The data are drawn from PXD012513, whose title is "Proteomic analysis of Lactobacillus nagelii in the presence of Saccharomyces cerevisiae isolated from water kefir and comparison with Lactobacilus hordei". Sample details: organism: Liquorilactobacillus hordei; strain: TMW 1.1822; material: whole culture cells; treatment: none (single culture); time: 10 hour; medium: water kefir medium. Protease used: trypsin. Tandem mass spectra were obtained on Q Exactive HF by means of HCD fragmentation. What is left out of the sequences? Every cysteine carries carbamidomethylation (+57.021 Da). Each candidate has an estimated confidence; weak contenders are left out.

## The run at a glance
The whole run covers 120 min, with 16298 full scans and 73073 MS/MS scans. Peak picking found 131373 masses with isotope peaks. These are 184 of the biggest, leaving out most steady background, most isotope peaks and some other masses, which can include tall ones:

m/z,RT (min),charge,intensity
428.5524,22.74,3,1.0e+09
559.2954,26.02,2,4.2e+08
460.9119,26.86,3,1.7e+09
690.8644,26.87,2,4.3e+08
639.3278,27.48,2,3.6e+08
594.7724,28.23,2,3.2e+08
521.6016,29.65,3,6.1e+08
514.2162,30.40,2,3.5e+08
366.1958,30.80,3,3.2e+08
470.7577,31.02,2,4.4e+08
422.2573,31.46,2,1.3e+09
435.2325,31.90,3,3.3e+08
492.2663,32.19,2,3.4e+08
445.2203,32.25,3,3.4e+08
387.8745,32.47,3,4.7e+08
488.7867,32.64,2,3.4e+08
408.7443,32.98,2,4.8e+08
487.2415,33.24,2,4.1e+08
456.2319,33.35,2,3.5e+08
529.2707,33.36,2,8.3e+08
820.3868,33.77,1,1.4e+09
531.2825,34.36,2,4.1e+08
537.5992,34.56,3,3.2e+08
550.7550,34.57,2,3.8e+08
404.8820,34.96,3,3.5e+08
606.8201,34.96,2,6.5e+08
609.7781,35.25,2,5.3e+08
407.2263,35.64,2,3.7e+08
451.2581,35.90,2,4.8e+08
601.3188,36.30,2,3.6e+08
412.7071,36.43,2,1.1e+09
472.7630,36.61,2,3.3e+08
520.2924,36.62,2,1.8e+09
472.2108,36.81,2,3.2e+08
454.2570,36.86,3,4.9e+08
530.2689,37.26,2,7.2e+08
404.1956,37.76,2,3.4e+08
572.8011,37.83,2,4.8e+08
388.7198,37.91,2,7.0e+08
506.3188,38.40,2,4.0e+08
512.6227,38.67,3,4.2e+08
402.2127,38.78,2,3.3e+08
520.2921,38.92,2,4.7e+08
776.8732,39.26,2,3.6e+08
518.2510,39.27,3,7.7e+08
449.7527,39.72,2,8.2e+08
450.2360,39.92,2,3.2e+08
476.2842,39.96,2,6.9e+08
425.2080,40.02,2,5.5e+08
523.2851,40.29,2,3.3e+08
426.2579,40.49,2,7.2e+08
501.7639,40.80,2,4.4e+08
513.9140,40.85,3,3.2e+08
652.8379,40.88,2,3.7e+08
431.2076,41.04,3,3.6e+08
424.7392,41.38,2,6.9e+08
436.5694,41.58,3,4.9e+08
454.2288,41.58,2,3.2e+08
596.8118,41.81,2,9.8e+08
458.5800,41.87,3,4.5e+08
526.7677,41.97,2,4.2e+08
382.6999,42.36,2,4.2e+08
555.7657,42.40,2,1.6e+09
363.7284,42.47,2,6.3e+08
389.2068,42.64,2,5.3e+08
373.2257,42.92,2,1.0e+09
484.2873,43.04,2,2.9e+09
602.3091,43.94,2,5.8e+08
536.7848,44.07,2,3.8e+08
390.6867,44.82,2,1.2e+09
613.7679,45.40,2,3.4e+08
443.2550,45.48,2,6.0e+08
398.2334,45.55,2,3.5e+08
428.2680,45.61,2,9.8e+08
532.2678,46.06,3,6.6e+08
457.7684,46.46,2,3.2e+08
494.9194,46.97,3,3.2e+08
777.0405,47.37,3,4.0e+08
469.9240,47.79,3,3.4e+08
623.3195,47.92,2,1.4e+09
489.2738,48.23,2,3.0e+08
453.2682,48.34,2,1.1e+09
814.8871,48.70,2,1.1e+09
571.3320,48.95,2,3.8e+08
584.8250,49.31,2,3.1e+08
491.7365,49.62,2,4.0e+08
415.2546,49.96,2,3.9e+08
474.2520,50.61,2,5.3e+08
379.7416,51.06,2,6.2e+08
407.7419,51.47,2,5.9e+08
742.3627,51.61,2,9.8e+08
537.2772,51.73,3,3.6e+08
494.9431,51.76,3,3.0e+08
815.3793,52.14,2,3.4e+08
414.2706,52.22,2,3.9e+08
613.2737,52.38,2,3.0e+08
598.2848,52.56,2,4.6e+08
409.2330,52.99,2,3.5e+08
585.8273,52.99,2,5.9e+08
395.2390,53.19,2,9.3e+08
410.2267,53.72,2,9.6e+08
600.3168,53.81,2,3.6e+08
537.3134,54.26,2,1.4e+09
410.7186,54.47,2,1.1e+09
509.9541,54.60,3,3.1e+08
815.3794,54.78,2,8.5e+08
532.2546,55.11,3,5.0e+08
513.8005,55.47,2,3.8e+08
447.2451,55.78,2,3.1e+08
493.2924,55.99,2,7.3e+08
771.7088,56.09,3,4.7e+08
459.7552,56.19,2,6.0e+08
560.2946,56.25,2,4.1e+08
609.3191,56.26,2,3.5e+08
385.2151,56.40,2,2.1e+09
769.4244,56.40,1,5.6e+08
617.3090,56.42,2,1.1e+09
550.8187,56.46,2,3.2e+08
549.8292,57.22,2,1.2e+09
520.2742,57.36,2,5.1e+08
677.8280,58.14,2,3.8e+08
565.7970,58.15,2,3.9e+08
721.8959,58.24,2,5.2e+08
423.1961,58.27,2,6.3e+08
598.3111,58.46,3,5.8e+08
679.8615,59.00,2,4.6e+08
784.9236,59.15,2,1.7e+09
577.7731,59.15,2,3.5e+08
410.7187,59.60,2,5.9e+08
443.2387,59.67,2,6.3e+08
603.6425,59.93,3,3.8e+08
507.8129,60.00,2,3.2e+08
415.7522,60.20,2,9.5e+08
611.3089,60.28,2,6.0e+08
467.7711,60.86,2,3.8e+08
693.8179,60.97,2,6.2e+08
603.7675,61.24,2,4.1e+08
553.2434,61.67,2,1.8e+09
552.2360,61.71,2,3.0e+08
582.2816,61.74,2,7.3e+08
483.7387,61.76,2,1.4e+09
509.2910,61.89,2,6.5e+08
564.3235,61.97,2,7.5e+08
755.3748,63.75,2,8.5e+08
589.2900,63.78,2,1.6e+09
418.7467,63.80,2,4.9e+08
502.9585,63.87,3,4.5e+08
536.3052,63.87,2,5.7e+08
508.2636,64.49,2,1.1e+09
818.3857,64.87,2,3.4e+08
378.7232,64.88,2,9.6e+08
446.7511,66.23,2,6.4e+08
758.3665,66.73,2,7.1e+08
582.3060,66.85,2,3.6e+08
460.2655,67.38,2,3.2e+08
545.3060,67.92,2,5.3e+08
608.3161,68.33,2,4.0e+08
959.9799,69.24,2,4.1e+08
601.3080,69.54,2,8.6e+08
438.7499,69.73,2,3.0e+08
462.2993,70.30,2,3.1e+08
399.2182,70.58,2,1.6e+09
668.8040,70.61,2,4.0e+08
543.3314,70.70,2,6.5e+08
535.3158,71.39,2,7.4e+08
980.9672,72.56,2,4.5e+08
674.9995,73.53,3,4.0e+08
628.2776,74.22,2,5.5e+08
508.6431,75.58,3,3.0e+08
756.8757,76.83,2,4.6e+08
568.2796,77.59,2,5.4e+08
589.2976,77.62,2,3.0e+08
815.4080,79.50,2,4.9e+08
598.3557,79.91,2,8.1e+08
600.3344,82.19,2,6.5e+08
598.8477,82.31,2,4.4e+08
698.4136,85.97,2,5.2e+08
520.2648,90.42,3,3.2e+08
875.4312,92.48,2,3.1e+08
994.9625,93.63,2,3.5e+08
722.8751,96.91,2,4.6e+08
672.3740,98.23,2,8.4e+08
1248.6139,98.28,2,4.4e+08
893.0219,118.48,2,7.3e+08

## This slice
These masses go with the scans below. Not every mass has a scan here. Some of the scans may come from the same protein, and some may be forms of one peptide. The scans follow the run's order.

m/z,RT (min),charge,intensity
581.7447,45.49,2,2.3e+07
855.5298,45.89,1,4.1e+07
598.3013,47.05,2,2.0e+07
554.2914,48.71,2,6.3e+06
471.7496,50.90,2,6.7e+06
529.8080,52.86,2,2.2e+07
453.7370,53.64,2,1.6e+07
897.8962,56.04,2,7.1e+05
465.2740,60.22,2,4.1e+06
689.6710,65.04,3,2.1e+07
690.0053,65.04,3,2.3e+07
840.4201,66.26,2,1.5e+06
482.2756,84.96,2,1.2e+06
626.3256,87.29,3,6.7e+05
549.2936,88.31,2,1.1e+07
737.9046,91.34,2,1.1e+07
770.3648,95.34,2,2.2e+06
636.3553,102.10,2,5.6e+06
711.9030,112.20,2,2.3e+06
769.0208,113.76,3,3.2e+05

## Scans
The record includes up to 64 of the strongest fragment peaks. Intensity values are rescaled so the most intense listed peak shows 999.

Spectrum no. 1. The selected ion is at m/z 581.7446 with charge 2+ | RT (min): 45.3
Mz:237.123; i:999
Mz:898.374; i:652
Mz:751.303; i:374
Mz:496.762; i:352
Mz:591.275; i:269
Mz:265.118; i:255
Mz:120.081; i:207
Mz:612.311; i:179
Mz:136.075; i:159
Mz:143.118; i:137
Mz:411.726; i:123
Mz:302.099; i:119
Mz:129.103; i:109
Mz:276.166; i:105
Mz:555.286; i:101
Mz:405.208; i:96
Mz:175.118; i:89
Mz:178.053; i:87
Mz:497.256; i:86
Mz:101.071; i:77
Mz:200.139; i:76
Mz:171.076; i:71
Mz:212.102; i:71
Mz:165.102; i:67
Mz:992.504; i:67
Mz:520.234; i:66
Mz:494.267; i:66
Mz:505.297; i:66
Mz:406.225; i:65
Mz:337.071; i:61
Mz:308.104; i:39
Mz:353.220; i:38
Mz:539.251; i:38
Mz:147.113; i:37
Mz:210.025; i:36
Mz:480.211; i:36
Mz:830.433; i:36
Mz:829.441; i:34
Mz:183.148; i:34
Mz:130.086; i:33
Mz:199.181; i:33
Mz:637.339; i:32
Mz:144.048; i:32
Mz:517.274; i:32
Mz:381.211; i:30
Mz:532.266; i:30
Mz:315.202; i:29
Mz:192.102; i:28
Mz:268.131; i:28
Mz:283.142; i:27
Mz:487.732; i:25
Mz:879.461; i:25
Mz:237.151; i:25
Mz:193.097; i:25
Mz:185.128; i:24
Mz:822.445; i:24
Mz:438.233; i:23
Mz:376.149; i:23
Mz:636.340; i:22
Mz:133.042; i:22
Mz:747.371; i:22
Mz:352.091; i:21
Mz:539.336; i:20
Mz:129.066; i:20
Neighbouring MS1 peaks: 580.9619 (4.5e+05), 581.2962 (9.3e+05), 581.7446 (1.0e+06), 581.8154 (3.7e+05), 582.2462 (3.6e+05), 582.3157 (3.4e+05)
Marked peaks: no ion series assigned
Potential peptides: unassigned

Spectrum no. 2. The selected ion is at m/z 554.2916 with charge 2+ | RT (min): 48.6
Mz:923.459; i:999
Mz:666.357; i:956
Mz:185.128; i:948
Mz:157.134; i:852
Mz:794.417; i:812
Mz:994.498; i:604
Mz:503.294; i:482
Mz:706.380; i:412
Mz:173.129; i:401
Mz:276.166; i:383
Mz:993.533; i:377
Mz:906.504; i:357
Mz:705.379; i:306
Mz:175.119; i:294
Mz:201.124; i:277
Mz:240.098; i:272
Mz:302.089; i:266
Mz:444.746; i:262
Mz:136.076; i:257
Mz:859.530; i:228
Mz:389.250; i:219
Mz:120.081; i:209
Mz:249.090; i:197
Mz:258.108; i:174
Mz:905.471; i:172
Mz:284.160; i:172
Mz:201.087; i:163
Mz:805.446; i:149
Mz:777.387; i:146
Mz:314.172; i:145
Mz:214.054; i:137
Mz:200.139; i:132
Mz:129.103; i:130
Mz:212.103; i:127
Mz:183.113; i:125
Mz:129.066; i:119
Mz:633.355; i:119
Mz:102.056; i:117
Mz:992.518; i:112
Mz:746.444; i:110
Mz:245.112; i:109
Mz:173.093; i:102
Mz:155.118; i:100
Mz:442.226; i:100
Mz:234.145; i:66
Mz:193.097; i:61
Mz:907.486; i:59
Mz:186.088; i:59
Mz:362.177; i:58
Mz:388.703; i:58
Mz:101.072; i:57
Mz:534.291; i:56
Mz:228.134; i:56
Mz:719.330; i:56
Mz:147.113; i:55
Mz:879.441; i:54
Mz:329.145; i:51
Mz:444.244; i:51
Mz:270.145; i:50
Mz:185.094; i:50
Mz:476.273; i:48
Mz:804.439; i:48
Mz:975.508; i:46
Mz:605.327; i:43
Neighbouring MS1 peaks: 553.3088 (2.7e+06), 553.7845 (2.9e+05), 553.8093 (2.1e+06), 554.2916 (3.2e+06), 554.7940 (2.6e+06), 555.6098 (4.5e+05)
Marked peaks:
101.072: immonium Q
102.056: immonium E
136.076: immonium Y
157.134: a2
173.093: AE-28 internal
175.119: y1
185.128: b2
200.139: NL-28 internal
201.087: AE internal
228.134: NL internal
240.098: EQ-18 internal
258.108: EQ internal
276.166: y2
314.172: b3
329.145: AEQ internal
388.703: y6-18^2
389.250: y3
442.226: b4
503.294: y4
666.357: y5
719.330: b6
777.387: y6-17
794.417: y6
923.459: y7
994.498: y8
Potential peptides: {"LAEQYNLTR": "almost certain"}
From: Oxidoreductase (BSQ49_08955, A0A3Q8CA24, Liquorilactobacillus hordei)
Further peaks fit a co-eluting peptide: TM[+15.9949]LIVNTATK (2+, m/z 554.31): y1 147.113, b2 249.090, b3 362.177, y5 534.291, y6 633.355, y7 746.444, y8 859.530

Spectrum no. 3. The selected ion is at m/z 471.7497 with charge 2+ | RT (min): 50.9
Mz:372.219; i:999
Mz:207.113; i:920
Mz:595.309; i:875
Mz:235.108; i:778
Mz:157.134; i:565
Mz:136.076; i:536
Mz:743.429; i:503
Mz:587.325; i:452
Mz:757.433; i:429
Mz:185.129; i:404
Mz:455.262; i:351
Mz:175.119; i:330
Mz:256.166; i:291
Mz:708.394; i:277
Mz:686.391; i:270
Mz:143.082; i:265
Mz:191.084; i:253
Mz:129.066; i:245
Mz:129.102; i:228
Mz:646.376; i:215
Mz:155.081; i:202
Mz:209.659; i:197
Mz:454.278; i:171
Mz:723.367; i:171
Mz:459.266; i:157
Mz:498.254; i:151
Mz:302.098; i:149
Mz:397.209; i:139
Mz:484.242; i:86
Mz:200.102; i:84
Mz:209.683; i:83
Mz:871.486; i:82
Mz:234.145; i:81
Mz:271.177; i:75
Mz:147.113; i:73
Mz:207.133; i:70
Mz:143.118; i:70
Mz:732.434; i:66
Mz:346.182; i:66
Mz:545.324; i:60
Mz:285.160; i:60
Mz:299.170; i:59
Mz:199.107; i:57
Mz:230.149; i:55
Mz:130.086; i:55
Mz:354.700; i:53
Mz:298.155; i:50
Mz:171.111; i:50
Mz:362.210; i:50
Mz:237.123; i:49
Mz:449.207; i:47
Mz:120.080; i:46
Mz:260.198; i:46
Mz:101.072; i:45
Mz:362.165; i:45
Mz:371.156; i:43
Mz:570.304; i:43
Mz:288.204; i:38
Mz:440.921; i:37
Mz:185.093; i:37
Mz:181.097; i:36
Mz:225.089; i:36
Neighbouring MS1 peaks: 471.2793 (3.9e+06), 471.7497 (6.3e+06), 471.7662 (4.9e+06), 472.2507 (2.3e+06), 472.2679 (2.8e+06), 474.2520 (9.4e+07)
Marked peaks:
129.102: y1-18
130.086: y1-17
136.076: immonium Y
147.113: y1
207.113: a2
234.145: y2
235.108: b2
298.155: y5^2
354.700: y6^2
397.209: y3
498.254: y4
595.309: y5
708.394: y6
Potential peptides: {"AYLPTYSK": "almost certain"}
From: Oxidoreductase (BSQ49_08955, A0A3Q8CA24, Liquorilactobacillus hordei)
Further peaks fit a co-eluting peptide: AGAPTDGLIK (2+, m/z 471.77): b2 129.066, b3 200.102, y2 260.198, y6 646.376, y7 743.429, y9 871.486

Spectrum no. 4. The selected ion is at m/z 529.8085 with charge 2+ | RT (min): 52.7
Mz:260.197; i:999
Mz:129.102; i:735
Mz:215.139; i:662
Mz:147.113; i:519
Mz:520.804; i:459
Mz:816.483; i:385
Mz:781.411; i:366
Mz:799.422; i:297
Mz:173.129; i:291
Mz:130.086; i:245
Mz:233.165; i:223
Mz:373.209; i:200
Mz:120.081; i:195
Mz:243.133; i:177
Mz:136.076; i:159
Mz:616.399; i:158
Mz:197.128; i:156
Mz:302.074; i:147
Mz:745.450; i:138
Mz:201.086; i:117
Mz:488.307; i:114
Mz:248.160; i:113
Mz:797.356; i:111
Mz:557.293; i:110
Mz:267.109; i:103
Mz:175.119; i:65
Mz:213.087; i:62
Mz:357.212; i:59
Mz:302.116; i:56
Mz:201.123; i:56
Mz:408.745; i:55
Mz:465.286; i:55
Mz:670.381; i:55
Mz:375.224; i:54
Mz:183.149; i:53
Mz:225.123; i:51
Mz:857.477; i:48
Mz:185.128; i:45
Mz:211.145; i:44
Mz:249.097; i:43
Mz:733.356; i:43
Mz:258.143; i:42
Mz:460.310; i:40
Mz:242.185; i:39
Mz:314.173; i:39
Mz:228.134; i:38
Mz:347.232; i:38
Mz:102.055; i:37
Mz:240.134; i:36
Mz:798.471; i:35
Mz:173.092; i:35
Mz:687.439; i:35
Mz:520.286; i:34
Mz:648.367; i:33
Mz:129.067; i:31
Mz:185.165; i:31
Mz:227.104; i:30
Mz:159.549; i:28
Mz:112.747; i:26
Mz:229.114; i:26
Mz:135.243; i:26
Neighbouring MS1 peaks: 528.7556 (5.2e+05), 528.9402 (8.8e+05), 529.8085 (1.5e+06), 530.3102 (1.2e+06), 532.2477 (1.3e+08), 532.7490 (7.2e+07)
Marked peaks:
102.055: a1
129.102: y1-18
130.086: y1-17
147.113: y1
173.092: AE-28 internal
185.128: LA internal
201.086: AE internal
215.139: a2
225.123: b2-18
240.134: EK-18 internal
242.185: y2-18
243.133: b2
258.143: EK internal
260.197: y2
314.173: b3
357.212: y3-18
375.224: y3
408.745: y7^2
465.286: y8^2
488.307: y4
520.804: parent-18^2
616.399: y5
745.450: y6
781.411: b7-18
798.471: y7-18
799.422: b7
816.483: y7
Potential peptides: {"ELAEKLDLK": "almost certain"}
From: Glucose-6-phosphate 1-dehydrogenase (zwf, A0A3S6QX85, Liquorilactobacillus hordei)

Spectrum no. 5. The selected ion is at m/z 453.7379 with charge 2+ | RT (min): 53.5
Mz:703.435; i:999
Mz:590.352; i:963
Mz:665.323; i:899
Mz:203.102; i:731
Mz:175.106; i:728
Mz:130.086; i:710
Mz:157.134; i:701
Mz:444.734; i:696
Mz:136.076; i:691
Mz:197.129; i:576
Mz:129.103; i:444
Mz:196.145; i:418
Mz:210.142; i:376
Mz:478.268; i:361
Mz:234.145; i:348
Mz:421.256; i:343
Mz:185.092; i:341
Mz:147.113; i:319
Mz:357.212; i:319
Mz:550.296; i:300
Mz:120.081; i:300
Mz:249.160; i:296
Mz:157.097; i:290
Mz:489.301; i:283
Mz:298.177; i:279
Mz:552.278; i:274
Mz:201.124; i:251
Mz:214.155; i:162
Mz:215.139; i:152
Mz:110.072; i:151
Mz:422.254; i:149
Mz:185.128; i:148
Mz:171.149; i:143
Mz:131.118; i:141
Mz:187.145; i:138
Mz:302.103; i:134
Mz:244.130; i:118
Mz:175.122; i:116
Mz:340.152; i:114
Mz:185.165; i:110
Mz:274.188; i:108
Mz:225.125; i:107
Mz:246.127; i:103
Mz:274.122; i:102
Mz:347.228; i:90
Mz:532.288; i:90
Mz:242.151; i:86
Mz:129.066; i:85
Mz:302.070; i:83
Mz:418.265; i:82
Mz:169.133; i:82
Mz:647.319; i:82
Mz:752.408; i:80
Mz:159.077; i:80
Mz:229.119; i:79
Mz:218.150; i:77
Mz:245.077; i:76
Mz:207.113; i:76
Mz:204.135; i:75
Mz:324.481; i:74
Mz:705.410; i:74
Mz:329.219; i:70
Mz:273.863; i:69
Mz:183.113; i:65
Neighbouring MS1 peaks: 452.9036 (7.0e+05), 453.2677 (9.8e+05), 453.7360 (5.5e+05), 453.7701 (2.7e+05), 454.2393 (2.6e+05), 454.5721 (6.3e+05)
Marked peaks:
120.081: immonium F
175.122: y1
214.155: a2
225.125: b2-17
242.151: b2
274.188: y2
340.152: b3-17
421.256: y3
444.734: parent-18^2
532.288: y4-18
550.296: y4
647.319: y5-18
665.323: y5
Potential peptides: {"QIDEFVR": "highly likely", "QLDEFVR": "less likely"}
Mass alone cannot separate the I and L versions.
From: Glucose-6-phosphate 1-dehydrogenase (zwf, A0A3S6QX85, Liquorilactobacillus hordei)

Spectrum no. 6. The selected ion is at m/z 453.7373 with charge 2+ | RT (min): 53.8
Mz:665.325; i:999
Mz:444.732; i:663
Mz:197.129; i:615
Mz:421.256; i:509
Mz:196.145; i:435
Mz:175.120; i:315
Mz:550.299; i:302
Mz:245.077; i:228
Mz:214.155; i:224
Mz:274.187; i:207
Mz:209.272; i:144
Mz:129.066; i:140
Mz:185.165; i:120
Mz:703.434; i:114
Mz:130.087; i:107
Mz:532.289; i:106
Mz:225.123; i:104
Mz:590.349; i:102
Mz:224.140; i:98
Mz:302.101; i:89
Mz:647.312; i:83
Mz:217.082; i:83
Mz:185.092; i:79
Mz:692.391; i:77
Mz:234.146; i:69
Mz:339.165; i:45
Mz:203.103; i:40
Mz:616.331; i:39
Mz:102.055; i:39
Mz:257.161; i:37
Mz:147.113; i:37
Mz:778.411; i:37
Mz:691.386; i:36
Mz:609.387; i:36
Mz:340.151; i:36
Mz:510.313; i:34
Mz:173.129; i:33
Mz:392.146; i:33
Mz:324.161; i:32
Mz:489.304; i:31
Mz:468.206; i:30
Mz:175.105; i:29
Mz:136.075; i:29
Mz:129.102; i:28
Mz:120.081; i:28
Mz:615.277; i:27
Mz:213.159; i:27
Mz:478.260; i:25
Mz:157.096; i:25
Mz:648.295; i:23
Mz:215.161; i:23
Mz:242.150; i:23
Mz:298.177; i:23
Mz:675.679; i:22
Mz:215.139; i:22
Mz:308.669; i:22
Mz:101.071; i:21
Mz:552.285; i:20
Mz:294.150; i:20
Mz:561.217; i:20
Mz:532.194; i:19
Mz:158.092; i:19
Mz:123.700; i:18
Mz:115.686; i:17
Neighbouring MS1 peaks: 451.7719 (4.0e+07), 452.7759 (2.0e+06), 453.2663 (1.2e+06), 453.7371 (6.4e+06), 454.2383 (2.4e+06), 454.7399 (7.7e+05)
The same precursor as scan 5 and at about the same time. The peaks in common include that scan's b2, y1, y2, y3, y4 and y5.
Marked peaks:
101.071: a1
102.055: immonium E
120.081: immonium F
158.092: y1-17
175.120: y1
214.155: a2
217.082: DE-28 internal
224.140: b2-18
225.123: b2-17
242.150: b2
245.077: DE internal
257.161: y2-17
274.187: y2
324.161: y5-18^2
339.165: b3-18
340.151: b3-17
392.146: DEF internal
421.256: y3
444.732: parent-18^2
468.206: b4-18
532.289: y4-18
550.299: y4
615.277: b5-18
647.312: y5-18
648.295: y5-17
665.325: y5
778.411: y6
Potential peptides: {"QIDEFVR": "highly likely", "QLDEFVR": "less likely"}
Mass alone cannot separate the I and L versions.
From: Glucose-6-phosphate 1-dehydrogenase (zwf, A0A3S6QX85, Liquorilactobacillus hordei)

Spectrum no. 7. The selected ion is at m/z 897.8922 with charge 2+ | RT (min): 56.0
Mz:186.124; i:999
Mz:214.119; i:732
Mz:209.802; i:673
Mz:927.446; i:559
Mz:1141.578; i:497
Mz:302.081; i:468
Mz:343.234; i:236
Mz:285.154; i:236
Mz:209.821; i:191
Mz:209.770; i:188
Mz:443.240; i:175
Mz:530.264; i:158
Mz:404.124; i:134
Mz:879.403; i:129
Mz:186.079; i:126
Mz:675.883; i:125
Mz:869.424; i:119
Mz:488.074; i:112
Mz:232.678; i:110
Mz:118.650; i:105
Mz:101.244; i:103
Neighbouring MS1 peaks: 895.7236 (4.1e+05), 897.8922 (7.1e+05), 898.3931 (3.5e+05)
Marked peaks: no ion series assigned
Potential peptides: no reliable match

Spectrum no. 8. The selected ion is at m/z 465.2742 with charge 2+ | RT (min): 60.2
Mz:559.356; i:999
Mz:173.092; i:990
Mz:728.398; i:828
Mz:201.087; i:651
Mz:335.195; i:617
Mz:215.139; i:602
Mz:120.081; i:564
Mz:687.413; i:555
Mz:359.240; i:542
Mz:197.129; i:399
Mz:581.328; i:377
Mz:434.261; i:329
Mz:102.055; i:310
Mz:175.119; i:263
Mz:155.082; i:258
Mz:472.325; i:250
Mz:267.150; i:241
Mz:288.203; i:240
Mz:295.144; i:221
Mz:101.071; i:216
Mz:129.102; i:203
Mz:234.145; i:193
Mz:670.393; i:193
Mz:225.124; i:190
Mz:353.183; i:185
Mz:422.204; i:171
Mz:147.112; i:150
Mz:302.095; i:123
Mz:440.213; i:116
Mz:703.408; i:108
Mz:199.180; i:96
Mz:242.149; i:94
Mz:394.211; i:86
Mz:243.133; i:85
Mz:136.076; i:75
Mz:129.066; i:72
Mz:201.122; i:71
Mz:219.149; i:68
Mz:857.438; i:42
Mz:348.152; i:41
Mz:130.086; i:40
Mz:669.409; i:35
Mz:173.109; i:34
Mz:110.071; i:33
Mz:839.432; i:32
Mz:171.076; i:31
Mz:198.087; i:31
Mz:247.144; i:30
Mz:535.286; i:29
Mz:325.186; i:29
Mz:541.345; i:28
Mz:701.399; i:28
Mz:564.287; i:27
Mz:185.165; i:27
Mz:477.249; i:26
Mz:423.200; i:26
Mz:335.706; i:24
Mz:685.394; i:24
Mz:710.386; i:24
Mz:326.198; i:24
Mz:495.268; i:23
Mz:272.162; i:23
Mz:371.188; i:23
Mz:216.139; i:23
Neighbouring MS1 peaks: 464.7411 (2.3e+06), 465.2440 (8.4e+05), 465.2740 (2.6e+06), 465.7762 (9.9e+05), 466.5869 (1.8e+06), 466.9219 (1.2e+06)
Marked peaks:
101.071: immonium Q
102.055: a1
175.119: y1
215.139: a2
225.124: b2-18
243.133: b2
272.162: SLA internal
288.203: y2
353.183: b3-18
359.240: y3
440.213: b4-18
472.325: y4
541.345: y5-18
559.356: y5
669.409: y6-18
670.393: y6-17
687.413: y6
Potential peptides: {"ELQSLALR": "almost certain"}
From: Oxidoreductase (BSQ49_08955, A0A3Q8CA24, Liquorilactobacillus hordei)
Further peaks fit a co-eluting peptide: AEFFVTSK (2+, m/z 464.74): y1 147.112, b2 201.087, y2 234.145, y3 335.195, y4 434.261, y5 581.328, y6 728.398, y7 857.438

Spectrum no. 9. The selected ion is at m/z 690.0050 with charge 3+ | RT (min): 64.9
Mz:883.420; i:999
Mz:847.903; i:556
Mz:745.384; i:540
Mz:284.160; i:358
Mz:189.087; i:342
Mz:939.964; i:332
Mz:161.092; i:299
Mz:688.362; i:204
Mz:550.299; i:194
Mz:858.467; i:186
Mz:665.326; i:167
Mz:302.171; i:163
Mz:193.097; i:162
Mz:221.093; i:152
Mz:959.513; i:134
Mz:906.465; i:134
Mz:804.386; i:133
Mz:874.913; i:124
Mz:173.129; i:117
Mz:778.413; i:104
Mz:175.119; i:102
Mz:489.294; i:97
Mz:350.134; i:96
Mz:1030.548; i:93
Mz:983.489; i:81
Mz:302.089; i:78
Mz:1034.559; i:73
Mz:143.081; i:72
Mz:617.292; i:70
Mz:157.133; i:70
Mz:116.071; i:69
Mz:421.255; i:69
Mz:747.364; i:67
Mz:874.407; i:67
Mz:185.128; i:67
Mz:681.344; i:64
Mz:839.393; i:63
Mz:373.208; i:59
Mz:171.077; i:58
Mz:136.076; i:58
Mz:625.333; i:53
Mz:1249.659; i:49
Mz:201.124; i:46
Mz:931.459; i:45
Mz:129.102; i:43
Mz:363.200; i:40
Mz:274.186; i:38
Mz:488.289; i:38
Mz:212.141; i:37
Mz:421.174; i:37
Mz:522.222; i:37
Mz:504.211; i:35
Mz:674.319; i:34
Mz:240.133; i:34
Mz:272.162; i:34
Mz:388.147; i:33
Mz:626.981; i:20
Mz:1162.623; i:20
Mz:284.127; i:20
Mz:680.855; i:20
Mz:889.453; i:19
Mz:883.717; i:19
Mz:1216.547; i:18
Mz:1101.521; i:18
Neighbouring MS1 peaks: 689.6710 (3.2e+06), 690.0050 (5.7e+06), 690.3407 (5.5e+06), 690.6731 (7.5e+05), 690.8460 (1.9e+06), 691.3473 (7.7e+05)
Marked peaks:
157.133: IA-28 internal
161.092: a2
171.077: b2-18
173.129: SI-28 internal
175.119: y1
185.128: IA internal
189.087: b2
201.124: SI internal
272.162: SIA internal
274.186: y2
284.160: b3-18
302.171: b3
373.208: b4
388.147: ASND internal
421.255: y3
550.299: y4
625.333: y10^2
626.981: y16^3
665.326: y5
680.855: y11-18^2
681.344: y11-17^2
747.364: y12^2
778.413: y6
804.386: y13^2
839.393: y14-17^2
847.903: y14^2
874.407: y15-18^2
874.913: y15-17^2
883.420: y15^2
906.465: y7
931.459: y16-17^2
939.964: y16^2
983.489: y17^2
1034.559: y8
1162.623: y9
1249.659: y10
Potential peptides: {"TSIASNDESQKQIDEFVR as its M+1 isotope": "almost certain"}
From: Glucose-6-phosphate 1-dehydrogenase (zwf, A0A3S6QX85, Liquorilactobacillus hordei)

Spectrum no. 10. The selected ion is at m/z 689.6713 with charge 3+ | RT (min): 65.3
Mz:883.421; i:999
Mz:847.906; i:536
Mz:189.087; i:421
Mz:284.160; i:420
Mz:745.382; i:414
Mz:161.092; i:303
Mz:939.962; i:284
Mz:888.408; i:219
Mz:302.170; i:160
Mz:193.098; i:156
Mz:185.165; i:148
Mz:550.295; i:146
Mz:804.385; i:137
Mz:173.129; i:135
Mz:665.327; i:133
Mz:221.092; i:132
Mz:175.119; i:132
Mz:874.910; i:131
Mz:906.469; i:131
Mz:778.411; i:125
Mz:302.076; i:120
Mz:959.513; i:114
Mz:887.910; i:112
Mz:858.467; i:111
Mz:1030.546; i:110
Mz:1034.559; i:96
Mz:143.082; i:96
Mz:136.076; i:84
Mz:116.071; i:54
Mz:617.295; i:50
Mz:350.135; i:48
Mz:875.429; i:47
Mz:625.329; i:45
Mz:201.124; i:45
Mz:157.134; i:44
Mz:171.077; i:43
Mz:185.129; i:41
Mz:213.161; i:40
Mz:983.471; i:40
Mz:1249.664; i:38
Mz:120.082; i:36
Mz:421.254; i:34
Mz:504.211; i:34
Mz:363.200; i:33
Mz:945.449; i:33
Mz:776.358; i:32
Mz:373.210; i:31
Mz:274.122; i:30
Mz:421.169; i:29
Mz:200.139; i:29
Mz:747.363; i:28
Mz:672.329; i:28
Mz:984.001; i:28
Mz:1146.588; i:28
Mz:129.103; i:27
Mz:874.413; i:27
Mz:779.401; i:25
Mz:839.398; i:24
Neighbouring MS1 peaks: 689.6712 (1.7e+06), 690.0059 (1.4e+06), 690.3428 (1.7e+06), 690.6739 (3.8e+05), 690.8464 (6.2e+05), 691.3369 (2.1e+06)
Against scan 5, this peptide measures about 1160.53 Da heavier. The peaks in common include scan 5's y1, y3, y4 and y5.
Marked peaks:
120.082: immonium F
157.134: IA-28 internal
161.092: a2
171.077: b2-18
173.129: SI-28 internal
175.119: y1
185.129: IA internal
189.087: b2
201.124: SI internal
284.160: b3-18
302.170: b3
373.210: b4
421.254: y3
550.295: y4
625.329: y10^2
665.327: y5
747.363: y12^2
778.411: y6
804.385: y13^2
839.398: y14-17^2
847.906: y14^2
874.413: y15-18^2
874.910: y15-17^2
883.421: y15^2
888.408: b16-18^2
906.469: y7
939.962: y16^2
983.471: y17^2
1034.559: y8
1249.664: y10
Potential peptides: {"TSIASNDESQKQIDEFVR": "almost certain"}
From: Glucose-6-phosphate 1-dehydrogenase (zwf, A0A3S6QX85, Liquorilactobacillus hordei)

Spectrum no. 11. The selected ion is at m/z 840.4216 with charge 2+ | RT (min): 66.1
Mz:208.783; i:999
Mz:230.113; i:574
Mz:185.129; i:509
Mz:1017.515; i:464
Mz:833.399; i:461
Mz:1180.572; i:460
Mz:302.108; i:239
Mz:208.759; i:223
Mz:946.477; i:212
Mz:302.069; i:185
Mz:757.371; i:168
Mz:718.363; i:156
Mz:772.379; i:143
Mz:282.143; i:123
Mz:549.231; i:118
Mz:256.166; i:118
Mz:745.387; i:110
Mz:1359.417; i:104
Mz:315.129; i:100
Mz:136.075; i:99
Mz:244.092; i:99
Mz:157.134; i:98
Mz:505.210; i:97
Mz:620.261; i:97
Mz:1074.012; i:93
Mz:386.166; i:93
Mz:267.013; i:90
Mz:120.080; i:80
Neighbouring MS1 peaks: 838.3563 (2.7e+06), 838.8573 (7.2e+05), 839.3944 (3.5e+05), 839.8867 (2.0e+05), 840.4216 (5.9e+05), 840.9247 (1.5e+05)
Marked peaks: no ion series assigned
Potential peptides: none found

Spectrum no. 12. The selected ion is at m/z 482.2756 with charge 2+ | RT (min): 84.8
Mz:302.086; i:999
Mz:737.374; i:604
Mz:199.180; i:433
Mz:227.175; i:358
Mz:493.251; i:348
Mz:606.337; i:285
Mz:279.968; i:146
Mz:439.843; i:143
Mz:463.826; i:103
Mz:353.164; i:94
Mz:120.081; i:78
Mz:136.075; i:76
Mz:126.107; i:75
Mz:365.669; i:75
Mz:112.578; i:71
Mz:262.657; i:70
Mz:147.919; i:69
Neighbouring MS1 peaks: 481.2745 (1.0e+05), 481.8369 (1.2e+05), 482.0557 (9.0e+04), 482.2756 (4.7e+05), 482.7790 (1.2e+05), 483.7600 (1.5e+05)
Marked peaks:
120.081: immonium F
199.180: a2
227.175: b2
493.251: y4
606.337: y5
737.374: y6
Potential peptides: {"ILMIGFNR": "highly likely"}
From: Oxidoreductase (BSQ49_08955, A0A3Q8CA24, Liquorilactobacillus hordei)

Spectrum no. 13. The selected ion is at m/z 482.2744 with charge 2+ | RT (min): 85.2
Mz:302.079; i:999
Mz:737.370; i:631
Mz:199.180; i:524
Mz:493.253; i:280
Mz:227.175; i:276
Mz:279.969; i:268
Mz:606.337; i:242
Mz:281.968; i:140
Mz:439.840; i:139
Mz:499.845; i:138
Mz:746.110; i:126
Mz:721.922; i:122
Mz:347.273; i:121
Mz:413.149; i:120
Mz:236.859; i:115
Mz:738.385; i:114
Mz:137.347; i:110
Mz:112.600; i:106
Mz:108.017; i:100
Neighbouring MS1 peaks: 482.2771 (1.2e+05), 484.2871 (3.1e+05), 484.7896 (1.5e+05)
The same precursor as scan 12 and at about the same time. Recurring here: scan 12's b2, y4, y5 and y6.
Marked peaks:
199.180: a2
227.175: b2
493.253: y4
606.337: y5
737.370: y6
Potential peptides: {"ILMIGFNR": "highly likely"}
From: Oxidoreductase (BSQ49_08955, A0A3Q8CA24, Liquorilactobacillus hordei)

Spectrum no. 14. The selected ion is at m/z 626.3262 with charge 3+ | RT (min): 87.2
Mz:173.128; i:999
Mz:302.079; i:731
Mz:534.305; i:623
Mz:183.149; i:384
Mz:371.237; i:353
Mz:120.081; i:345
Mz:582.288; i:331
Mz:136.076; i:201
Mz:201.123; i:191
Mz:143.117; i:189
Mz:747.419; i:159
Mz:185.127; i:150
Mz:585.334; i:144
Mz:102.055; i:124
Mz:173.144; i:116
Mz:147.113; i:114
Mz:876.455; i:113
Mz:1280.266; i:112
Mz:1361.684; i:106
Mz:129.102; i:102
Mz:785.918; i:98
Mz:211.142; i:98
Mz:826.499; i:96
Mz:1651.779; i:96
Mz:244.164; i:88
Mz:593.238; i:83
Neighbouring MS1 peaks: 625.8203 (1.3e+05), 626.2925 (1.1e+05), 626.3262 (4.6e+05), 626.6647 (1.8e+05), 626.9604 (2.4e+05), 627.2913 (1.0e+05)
Marked peaks: no ion series assigned
Potential peptides: no confident match

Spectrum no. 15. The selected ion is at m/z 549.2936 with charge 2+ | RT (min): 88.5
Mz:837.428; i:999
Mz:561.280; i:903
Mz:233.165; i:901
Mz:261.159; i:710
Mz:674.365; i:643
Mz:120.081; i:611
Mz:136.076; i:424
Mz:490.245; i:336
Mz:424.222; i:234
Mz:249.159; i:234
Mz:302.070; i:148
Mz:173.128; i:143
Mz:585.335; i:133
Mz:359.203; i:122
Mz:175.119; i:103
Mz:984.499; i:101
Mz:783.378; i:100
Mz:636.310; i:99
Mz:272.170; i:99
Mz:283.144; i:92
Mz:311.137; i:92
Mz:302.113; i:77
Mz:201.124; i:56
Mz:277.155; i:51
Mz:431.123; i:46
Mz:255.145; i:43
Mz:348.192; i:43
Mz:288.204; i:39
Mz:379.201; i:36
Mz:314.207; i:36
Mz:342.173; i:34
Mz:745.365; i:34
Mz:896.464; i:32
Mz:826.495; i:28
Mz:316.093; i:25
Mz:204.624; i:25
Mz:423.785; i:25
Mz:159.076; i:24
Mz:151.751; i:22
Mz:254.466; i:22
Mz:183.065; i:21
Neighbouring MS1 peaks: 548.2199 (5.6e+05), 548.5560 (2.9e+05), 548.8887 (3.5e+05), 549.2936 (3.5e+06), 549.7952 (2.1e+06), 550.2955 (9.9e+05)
Marked peaks:
120.081: immonium F
136.076: immonium Y
175.119: y1
233.165: a2
249.159: YL-28 internal
255.145: y2-17
261.159: b2
272.170: y2
277.155: YL internal
283.144: FY-28 internal
311.137: FY internal
342.173: y3-17
348.192: YLA internal
359.203: y3
424.222: b3
490.245: y4
561.280: y5
674.365: y6
837.428: y7
984.499: y8
Potential peptides: {"LFYLAMSPR": "almost certain"}
From: Glucose-6-phosphate 1-dehydrogenase (zwf, A0A3S6QX85, Liquorilactobacillus hordei)

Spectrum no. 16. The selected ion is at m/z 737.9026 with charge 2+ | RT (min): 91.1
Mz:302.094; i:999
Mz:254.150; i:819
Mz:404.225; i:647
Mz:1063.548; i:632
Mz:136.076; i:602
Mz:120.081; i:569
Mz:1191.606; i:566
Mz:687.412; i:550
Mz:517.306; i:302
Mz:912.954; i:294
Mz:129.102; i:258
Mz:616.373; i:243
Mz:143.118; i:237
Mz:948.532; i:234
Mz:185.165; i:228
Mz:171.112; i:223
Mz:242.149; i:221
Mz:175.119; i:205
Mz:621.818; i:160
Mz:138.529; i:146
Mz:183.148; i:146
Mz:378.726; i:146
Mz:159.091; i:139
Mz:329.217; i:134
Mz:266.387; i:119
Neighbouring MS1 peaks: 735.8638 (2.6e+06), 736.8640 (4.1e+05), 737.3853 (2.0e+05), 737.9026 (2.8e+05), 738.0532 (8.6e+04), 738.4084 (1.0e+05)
Marked peaks:
120.081: immonium F
143.118: a2
171.112: b2
175.119: y1
242.149: LQ internal
404.225: y4
517.306: y5
616.373: y6
687.412: y7
948.532: y9
1063.548: y10
1191.606: y11
Potential peptides: {"GILQDNFAVIGTAR": "almost certain"}
From: Glucose-6-phosphate 1-dehydrogenase (zwf, A0A3S6QX85, Liquorilactobacillus hordei)

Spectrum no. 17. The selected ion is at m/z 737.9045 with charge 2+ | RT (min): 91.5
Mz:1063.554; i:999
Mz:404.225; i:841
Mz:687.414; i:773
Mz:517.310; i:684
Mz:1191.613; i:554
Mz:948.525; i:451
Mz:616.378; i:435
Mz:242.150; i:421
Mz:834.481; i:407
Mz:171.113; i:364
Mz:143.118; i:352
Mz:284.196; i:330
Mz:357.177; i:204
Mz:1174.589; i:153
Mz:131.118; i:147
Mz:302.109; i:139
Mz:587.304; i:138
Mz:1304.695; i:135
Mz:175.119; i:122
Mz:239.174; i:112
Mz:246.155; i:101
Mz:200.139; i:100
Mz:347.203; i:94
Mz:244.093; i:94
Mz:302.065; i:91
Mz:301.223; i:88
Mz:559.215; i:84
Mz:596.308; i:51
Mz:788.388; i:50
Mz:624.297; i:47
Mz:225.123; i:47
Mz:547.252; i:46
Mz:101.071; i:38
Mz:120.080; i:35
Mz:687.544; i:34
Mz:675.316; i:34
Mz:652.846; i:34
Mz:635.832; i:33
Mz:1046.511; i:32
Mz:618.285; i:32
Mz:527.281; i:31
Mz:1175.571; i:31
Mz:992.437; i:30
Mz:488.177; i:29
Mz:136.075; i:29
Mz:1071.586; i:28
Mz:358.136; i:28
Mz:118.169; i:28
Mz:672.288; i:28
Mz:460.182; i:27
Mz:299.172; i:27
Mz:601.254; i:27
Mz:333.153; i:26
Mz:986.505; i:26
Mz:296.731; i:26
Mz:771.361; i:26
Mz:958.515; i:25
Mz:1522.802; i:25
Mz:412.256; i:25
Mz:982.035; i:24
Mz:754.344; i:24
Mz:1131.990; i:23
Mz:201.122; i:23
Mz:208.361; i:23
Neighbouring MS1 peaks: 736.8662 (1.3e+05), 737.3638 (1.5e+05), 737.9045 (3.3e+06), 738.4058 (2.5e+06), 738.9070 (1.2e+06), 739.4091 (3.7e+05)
Same precursor as scan 16 and at about the same time. The peaks in common include that scan's y1, y4, y5, y6, y7, y9, y10 and y11.
Marked peaks:
101.071: immonium Q
120.080: immonium F
143.118: a2
171.113: b2
175.119: y1
242.150: LQ internal
244.093: QD internal
246.155: y2
284.196: b3
333.153: NFA internal
347.203: y3
357.177: LQD internal
358.136: QDN internal
404.225: y4
412.256: b4
517.310: y5
527.281: b5
587.304: y11-18^2
596.308: y11^2
616.378: y6
624.297: b6-17
652.846: y12^2
687.414: y7
771.361: b7-17
788.388: b7
834.481: y8
948.525: y9
1046.511: y10-17
1063.554: y10
1071.586: b10
1174.589: y11-17
1191.613: y11
1304.695: y12
Potential peptides: {"GILQDNFAVIGTAR": "almost certain"}
From: Glucose-6-phosphate 1-dehydrogenase (zwf, A0A3S6QX85, Liquorilactobacillus hordei)

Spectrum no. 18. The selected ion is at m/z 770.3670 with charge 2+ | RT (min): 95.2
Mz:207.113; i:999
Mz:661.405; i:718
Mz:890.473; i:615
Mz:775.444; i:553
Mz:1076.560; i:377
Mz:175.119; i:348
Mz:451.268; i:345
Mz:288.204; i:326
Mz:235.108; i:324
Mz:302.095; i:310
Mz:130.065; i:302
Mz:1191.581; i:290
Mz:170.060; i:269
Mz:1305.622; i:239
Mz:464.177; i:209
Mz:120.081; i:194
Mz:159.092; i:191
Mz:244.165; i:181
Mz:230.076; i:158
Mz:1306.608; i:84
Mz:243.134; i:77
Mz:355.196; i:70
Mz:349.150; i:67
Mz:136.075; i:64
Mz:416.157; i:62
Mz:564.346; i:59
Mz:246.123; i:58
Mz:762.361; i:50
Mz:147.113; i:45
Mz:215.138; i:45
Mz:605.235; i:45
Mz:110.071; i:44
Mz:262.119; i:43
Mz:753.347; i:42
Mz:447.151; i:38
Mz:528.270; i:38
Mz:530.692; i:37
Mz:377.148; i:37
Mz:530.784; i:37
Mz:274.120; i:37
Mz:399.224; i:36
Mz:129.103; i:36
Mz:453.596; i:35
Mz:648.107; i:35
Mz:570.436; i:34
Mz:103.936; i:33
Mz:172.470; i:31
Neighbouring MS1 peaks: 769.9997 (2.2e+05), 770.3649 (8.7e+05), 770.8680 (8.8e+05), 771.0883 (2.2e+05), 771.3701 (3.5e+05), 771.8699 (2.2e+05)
Marked peaks:
120.081: immonium F
136.075: immonium Y
159.092: immonium W
175.119: y1
207.113: a2
230.076: ND internal
235.108: b2
262.119: FN internal
288.204: y2
349.150: b3
377.148: FND internal
416.157: NDW internal
447.151: b4-17
451.268: y3
464.177: b4
564.346: y4
661.405: y5
775.444: y6
890.473: y7
1076.560: y8
1191.581: y9
1305.622: y10
Potential peptides: {"SFNDWDNPLYIR": "almost certain"}
From: Oxidoreductase (BSQ49_08955, A0A3Q8CA24, Liquorilactobacillus hordei)

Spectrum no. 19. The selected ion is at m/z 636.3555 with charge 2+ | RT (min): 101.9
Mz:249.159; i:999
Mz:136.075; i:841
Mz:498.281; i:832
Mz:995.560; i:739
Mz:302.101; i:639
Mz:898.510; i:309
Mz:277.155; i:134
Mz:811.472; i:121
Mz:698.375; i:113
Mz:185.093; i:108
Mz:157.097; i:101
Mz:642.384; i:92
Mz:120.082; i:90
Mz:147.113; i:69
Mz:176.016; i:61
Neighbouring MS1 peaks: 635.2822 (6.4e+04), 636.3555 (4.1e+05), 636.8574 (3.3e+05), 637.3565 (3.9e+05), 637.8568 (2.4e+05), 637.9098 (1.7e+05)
Marked peaks:
120.082: immonium F
136.075: immonium Y
147.113: y1
157.097: PS-28 internal
185.093: PS internal
249.159: a2
277.155: b2
498.281: y8^2
811.472: y6
898.510: y7
995.560: y8
Potential peptides: {"LYPSLFQLYK": "almost certain"}
From: Glucose-6-phosphate 1-dehydrogenase (zwf, A0A3S6QX85, Liquorilactobacillus hordei)

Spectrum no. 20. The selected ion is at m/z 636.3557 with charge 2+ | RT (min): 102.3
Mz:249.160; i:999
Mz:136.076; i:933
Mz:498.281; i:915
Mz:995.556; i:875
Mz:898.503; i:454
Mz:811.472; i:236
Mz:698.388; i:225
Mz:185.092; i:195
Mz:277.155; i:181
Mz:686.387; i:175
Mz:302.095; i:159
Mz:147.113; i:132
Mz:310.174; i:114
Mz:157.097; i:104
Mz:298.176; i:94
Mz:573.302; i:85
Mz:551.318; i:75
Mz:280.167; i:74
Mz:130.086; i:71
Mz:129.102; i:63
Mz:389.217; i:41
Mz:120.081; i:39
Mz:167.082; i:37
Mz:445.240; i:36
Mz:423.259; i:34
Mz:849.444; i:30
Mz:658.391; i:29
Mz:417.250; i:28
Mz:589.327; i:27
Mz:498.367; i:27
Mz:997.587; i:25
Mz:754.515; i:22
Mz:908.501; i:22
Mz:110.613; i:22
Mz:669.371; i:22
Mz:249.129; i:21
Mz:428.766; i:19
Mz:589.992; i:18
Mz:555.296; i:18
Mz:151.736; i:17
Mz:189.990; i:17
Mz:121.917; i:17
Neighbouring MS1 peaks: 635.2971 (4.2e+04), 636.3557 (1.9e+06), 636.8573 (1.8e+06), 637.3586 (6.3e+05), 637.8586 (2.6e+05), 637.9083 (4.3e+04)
The same precursor as scan 19 and at about the same time. The peaks in common include that scan's b2, y1, y6, y7, y8 and y8^2.
Marked peaks:
120.081: immonium F
129.102: y1-18
130.086: y1-17
136.076: immonium Y
147.113: y1
157.097: PS-28 internal
167.082: PS-18 internal
185.092: PS internal
249.160: a2
277.155: b2
280.167: PSL-18 internal
298.176: PSL internal
310.174: y2
389.217: LFQ internal
423.259: y3
498.281: y8^2
551.318: y4
573.302: PSLFQ internal
686.387: PSLFQL internal
698.388: y5
811.472: y6
849.444: b7
898.503: y7
995.556: y8
Potential peptides: {"LYPSLFQLYK": "almost certain"}
From: Glucose-6-phosphate 1-dehydrogenase (zwf, A0A3S6QX85, Liquorilactobacillus hordei)

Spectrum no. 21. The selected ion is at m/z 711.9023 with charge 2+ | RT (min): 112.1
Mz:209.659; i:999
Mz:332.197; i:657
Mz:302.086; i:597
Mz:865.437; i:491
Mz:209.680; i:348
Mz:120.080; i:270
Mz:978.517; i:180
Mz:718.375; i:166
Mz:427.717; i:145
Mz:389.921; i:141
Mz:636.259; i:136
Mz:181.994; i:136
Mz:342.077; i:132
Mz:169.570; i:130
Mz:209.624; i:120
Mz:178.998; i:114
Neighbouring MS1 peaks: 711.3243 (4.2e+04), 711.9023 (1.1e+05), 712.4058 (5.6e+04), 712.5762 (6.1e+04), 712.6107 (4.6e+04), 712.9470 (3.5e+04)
Marked peaks:
120.080: immonium F
332.197: b3
718.375: y8
865.437: y9
978.517: y10
Potential peptides: {"ALFIIFGGTGDLAK": "highly likely"}
From: Glucose-6-phosphate 1-dehydrogenase (zwf, A0A3S6QX85, Liquorilactobacillus hordei)

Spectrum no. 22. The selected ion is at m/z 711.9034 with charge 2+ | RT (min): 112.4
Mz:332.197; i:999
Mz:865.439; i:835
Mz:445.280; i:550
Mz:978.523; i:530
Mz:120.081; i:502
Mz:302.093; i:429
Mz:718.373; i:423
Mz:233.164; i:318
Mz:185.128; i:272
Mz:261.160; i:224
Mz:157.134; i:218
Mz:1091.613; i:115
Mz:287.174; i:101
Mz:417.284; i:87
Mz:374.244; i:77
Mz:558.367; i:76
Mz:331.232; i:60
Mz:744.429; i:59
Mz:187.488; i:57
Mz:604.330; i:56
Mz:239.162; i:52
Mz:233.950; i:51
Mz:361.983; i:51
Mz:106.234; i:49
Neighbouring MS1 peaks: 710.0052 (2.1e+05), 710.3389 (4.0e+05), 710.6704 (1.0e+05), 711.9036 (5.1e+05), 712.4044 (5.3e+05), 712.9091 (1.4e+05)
Same precursor as scan 21 and at about the same time. Shared peaks include scan 21's b3, y8, y9 and y10.
Marked peaks:
120.081: immonium F
157.134: a2
185.128: b2
233.164: LF-28 internal
261.160: LF internal
331.232: y3
332.197: b3
374.244: LFI internal
417.284: a4
445.280: b4
558.367: b5
604.330: y6
718.373: y8
865.439: y9
978.523: y10
1091.613: y11
Potential peptides: {"ALFIIFGGTGDLAK": "almost certain"}
From: Glucose-6-phosphate 1-dehydrogenase (zwf, A0A3S6QX85, Liquorilactobacillus hordei)

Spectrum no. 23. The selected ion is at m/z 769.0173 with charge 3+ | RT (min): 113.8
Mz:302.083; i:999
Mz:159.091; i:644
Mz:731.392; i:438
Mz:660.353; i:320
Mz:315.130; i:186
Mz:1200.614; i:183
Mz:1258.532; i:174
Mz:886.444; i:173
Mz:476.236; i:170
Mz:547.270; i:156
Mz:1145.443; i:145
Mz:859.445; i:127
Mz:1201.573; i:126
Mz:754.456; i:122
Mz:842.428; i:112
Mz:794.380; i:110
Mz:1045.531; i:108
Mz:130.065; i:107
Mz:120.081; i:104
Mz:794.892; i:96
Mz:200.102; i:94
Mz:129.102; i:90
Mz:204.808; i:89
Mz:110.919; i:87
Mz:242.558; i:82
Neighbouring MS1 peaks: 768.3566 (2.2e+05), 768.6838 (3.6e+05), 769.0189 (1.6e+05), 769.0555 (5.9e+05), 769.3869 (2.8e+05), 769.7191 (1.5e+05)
Marked peaks: no ion series assigned
Potential peptides: no peptide assigned

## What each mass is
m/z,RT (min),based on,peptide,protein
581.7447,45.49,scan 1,unknown,-
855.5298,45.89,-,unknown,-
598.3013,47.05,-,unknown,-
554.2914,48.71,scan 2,LAEQYNLTR,Oxidoreductase (A0A3Q8CA24)
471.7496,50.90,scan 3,AYLPTYSK,Oxidoreductase (A0A3Q8CA24)
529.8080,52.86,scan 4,ELAEKLDLK,zwf
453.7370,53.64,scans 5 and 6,QIDEFVR,zwf
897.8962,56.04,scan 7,unknown,-
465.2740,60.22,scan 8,ELQSLALR,Oxidoreductase (A0A3Q8CA24)
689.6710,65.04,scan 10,TSIASNDESQKQIDEFVR,zwf
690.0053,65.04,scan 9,TSIASNDESQKQIDEFVR as its M+1 isotope,zwf
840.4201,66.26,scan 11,unknown,-
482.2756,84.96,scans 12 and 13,ILMIGFNR,Oxidoreductase (A0A3Q8CA24)
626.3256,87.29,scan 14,unknown,-
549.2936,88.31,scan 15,LFYLAMSPR,zwf
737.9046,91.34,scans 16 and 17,GILQDNFAVIGTAR,zwf
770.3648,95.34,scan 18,SFNDWDNPLYIR,Oxidoreductase (A0A3Q8CA24)
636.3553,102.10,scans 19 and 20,LYPSLFQLYK,zwf
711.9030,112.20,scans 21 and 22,ALFIIFGGTGDLAK,zwf
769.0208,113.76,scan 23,unknown,-

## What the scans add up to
- Scans 2, 3, 8, 12, 13 and 18: 5 peptides of Oxidoreductase (BSQ49_08955, A0A3Q8CA24, Liquorilactobacillus hordei). These scans cover residues 15-22, 42-50, 104-111, 115-122 and 248-259 of its 299 residues.
- Scans 4, 5, 6, 9, 10, 15, 16, 17, 19, 20, 21 and 22: 7 peptides of Glucose-6-phosphate 1-dehydrogenase (zwf, A0A3S6QX85, Liquorilactobacillus hordei). These scans cover residues 7-20, 23-32, 34-47, 61-78, 98-106 and 114-122 of its 484 residues.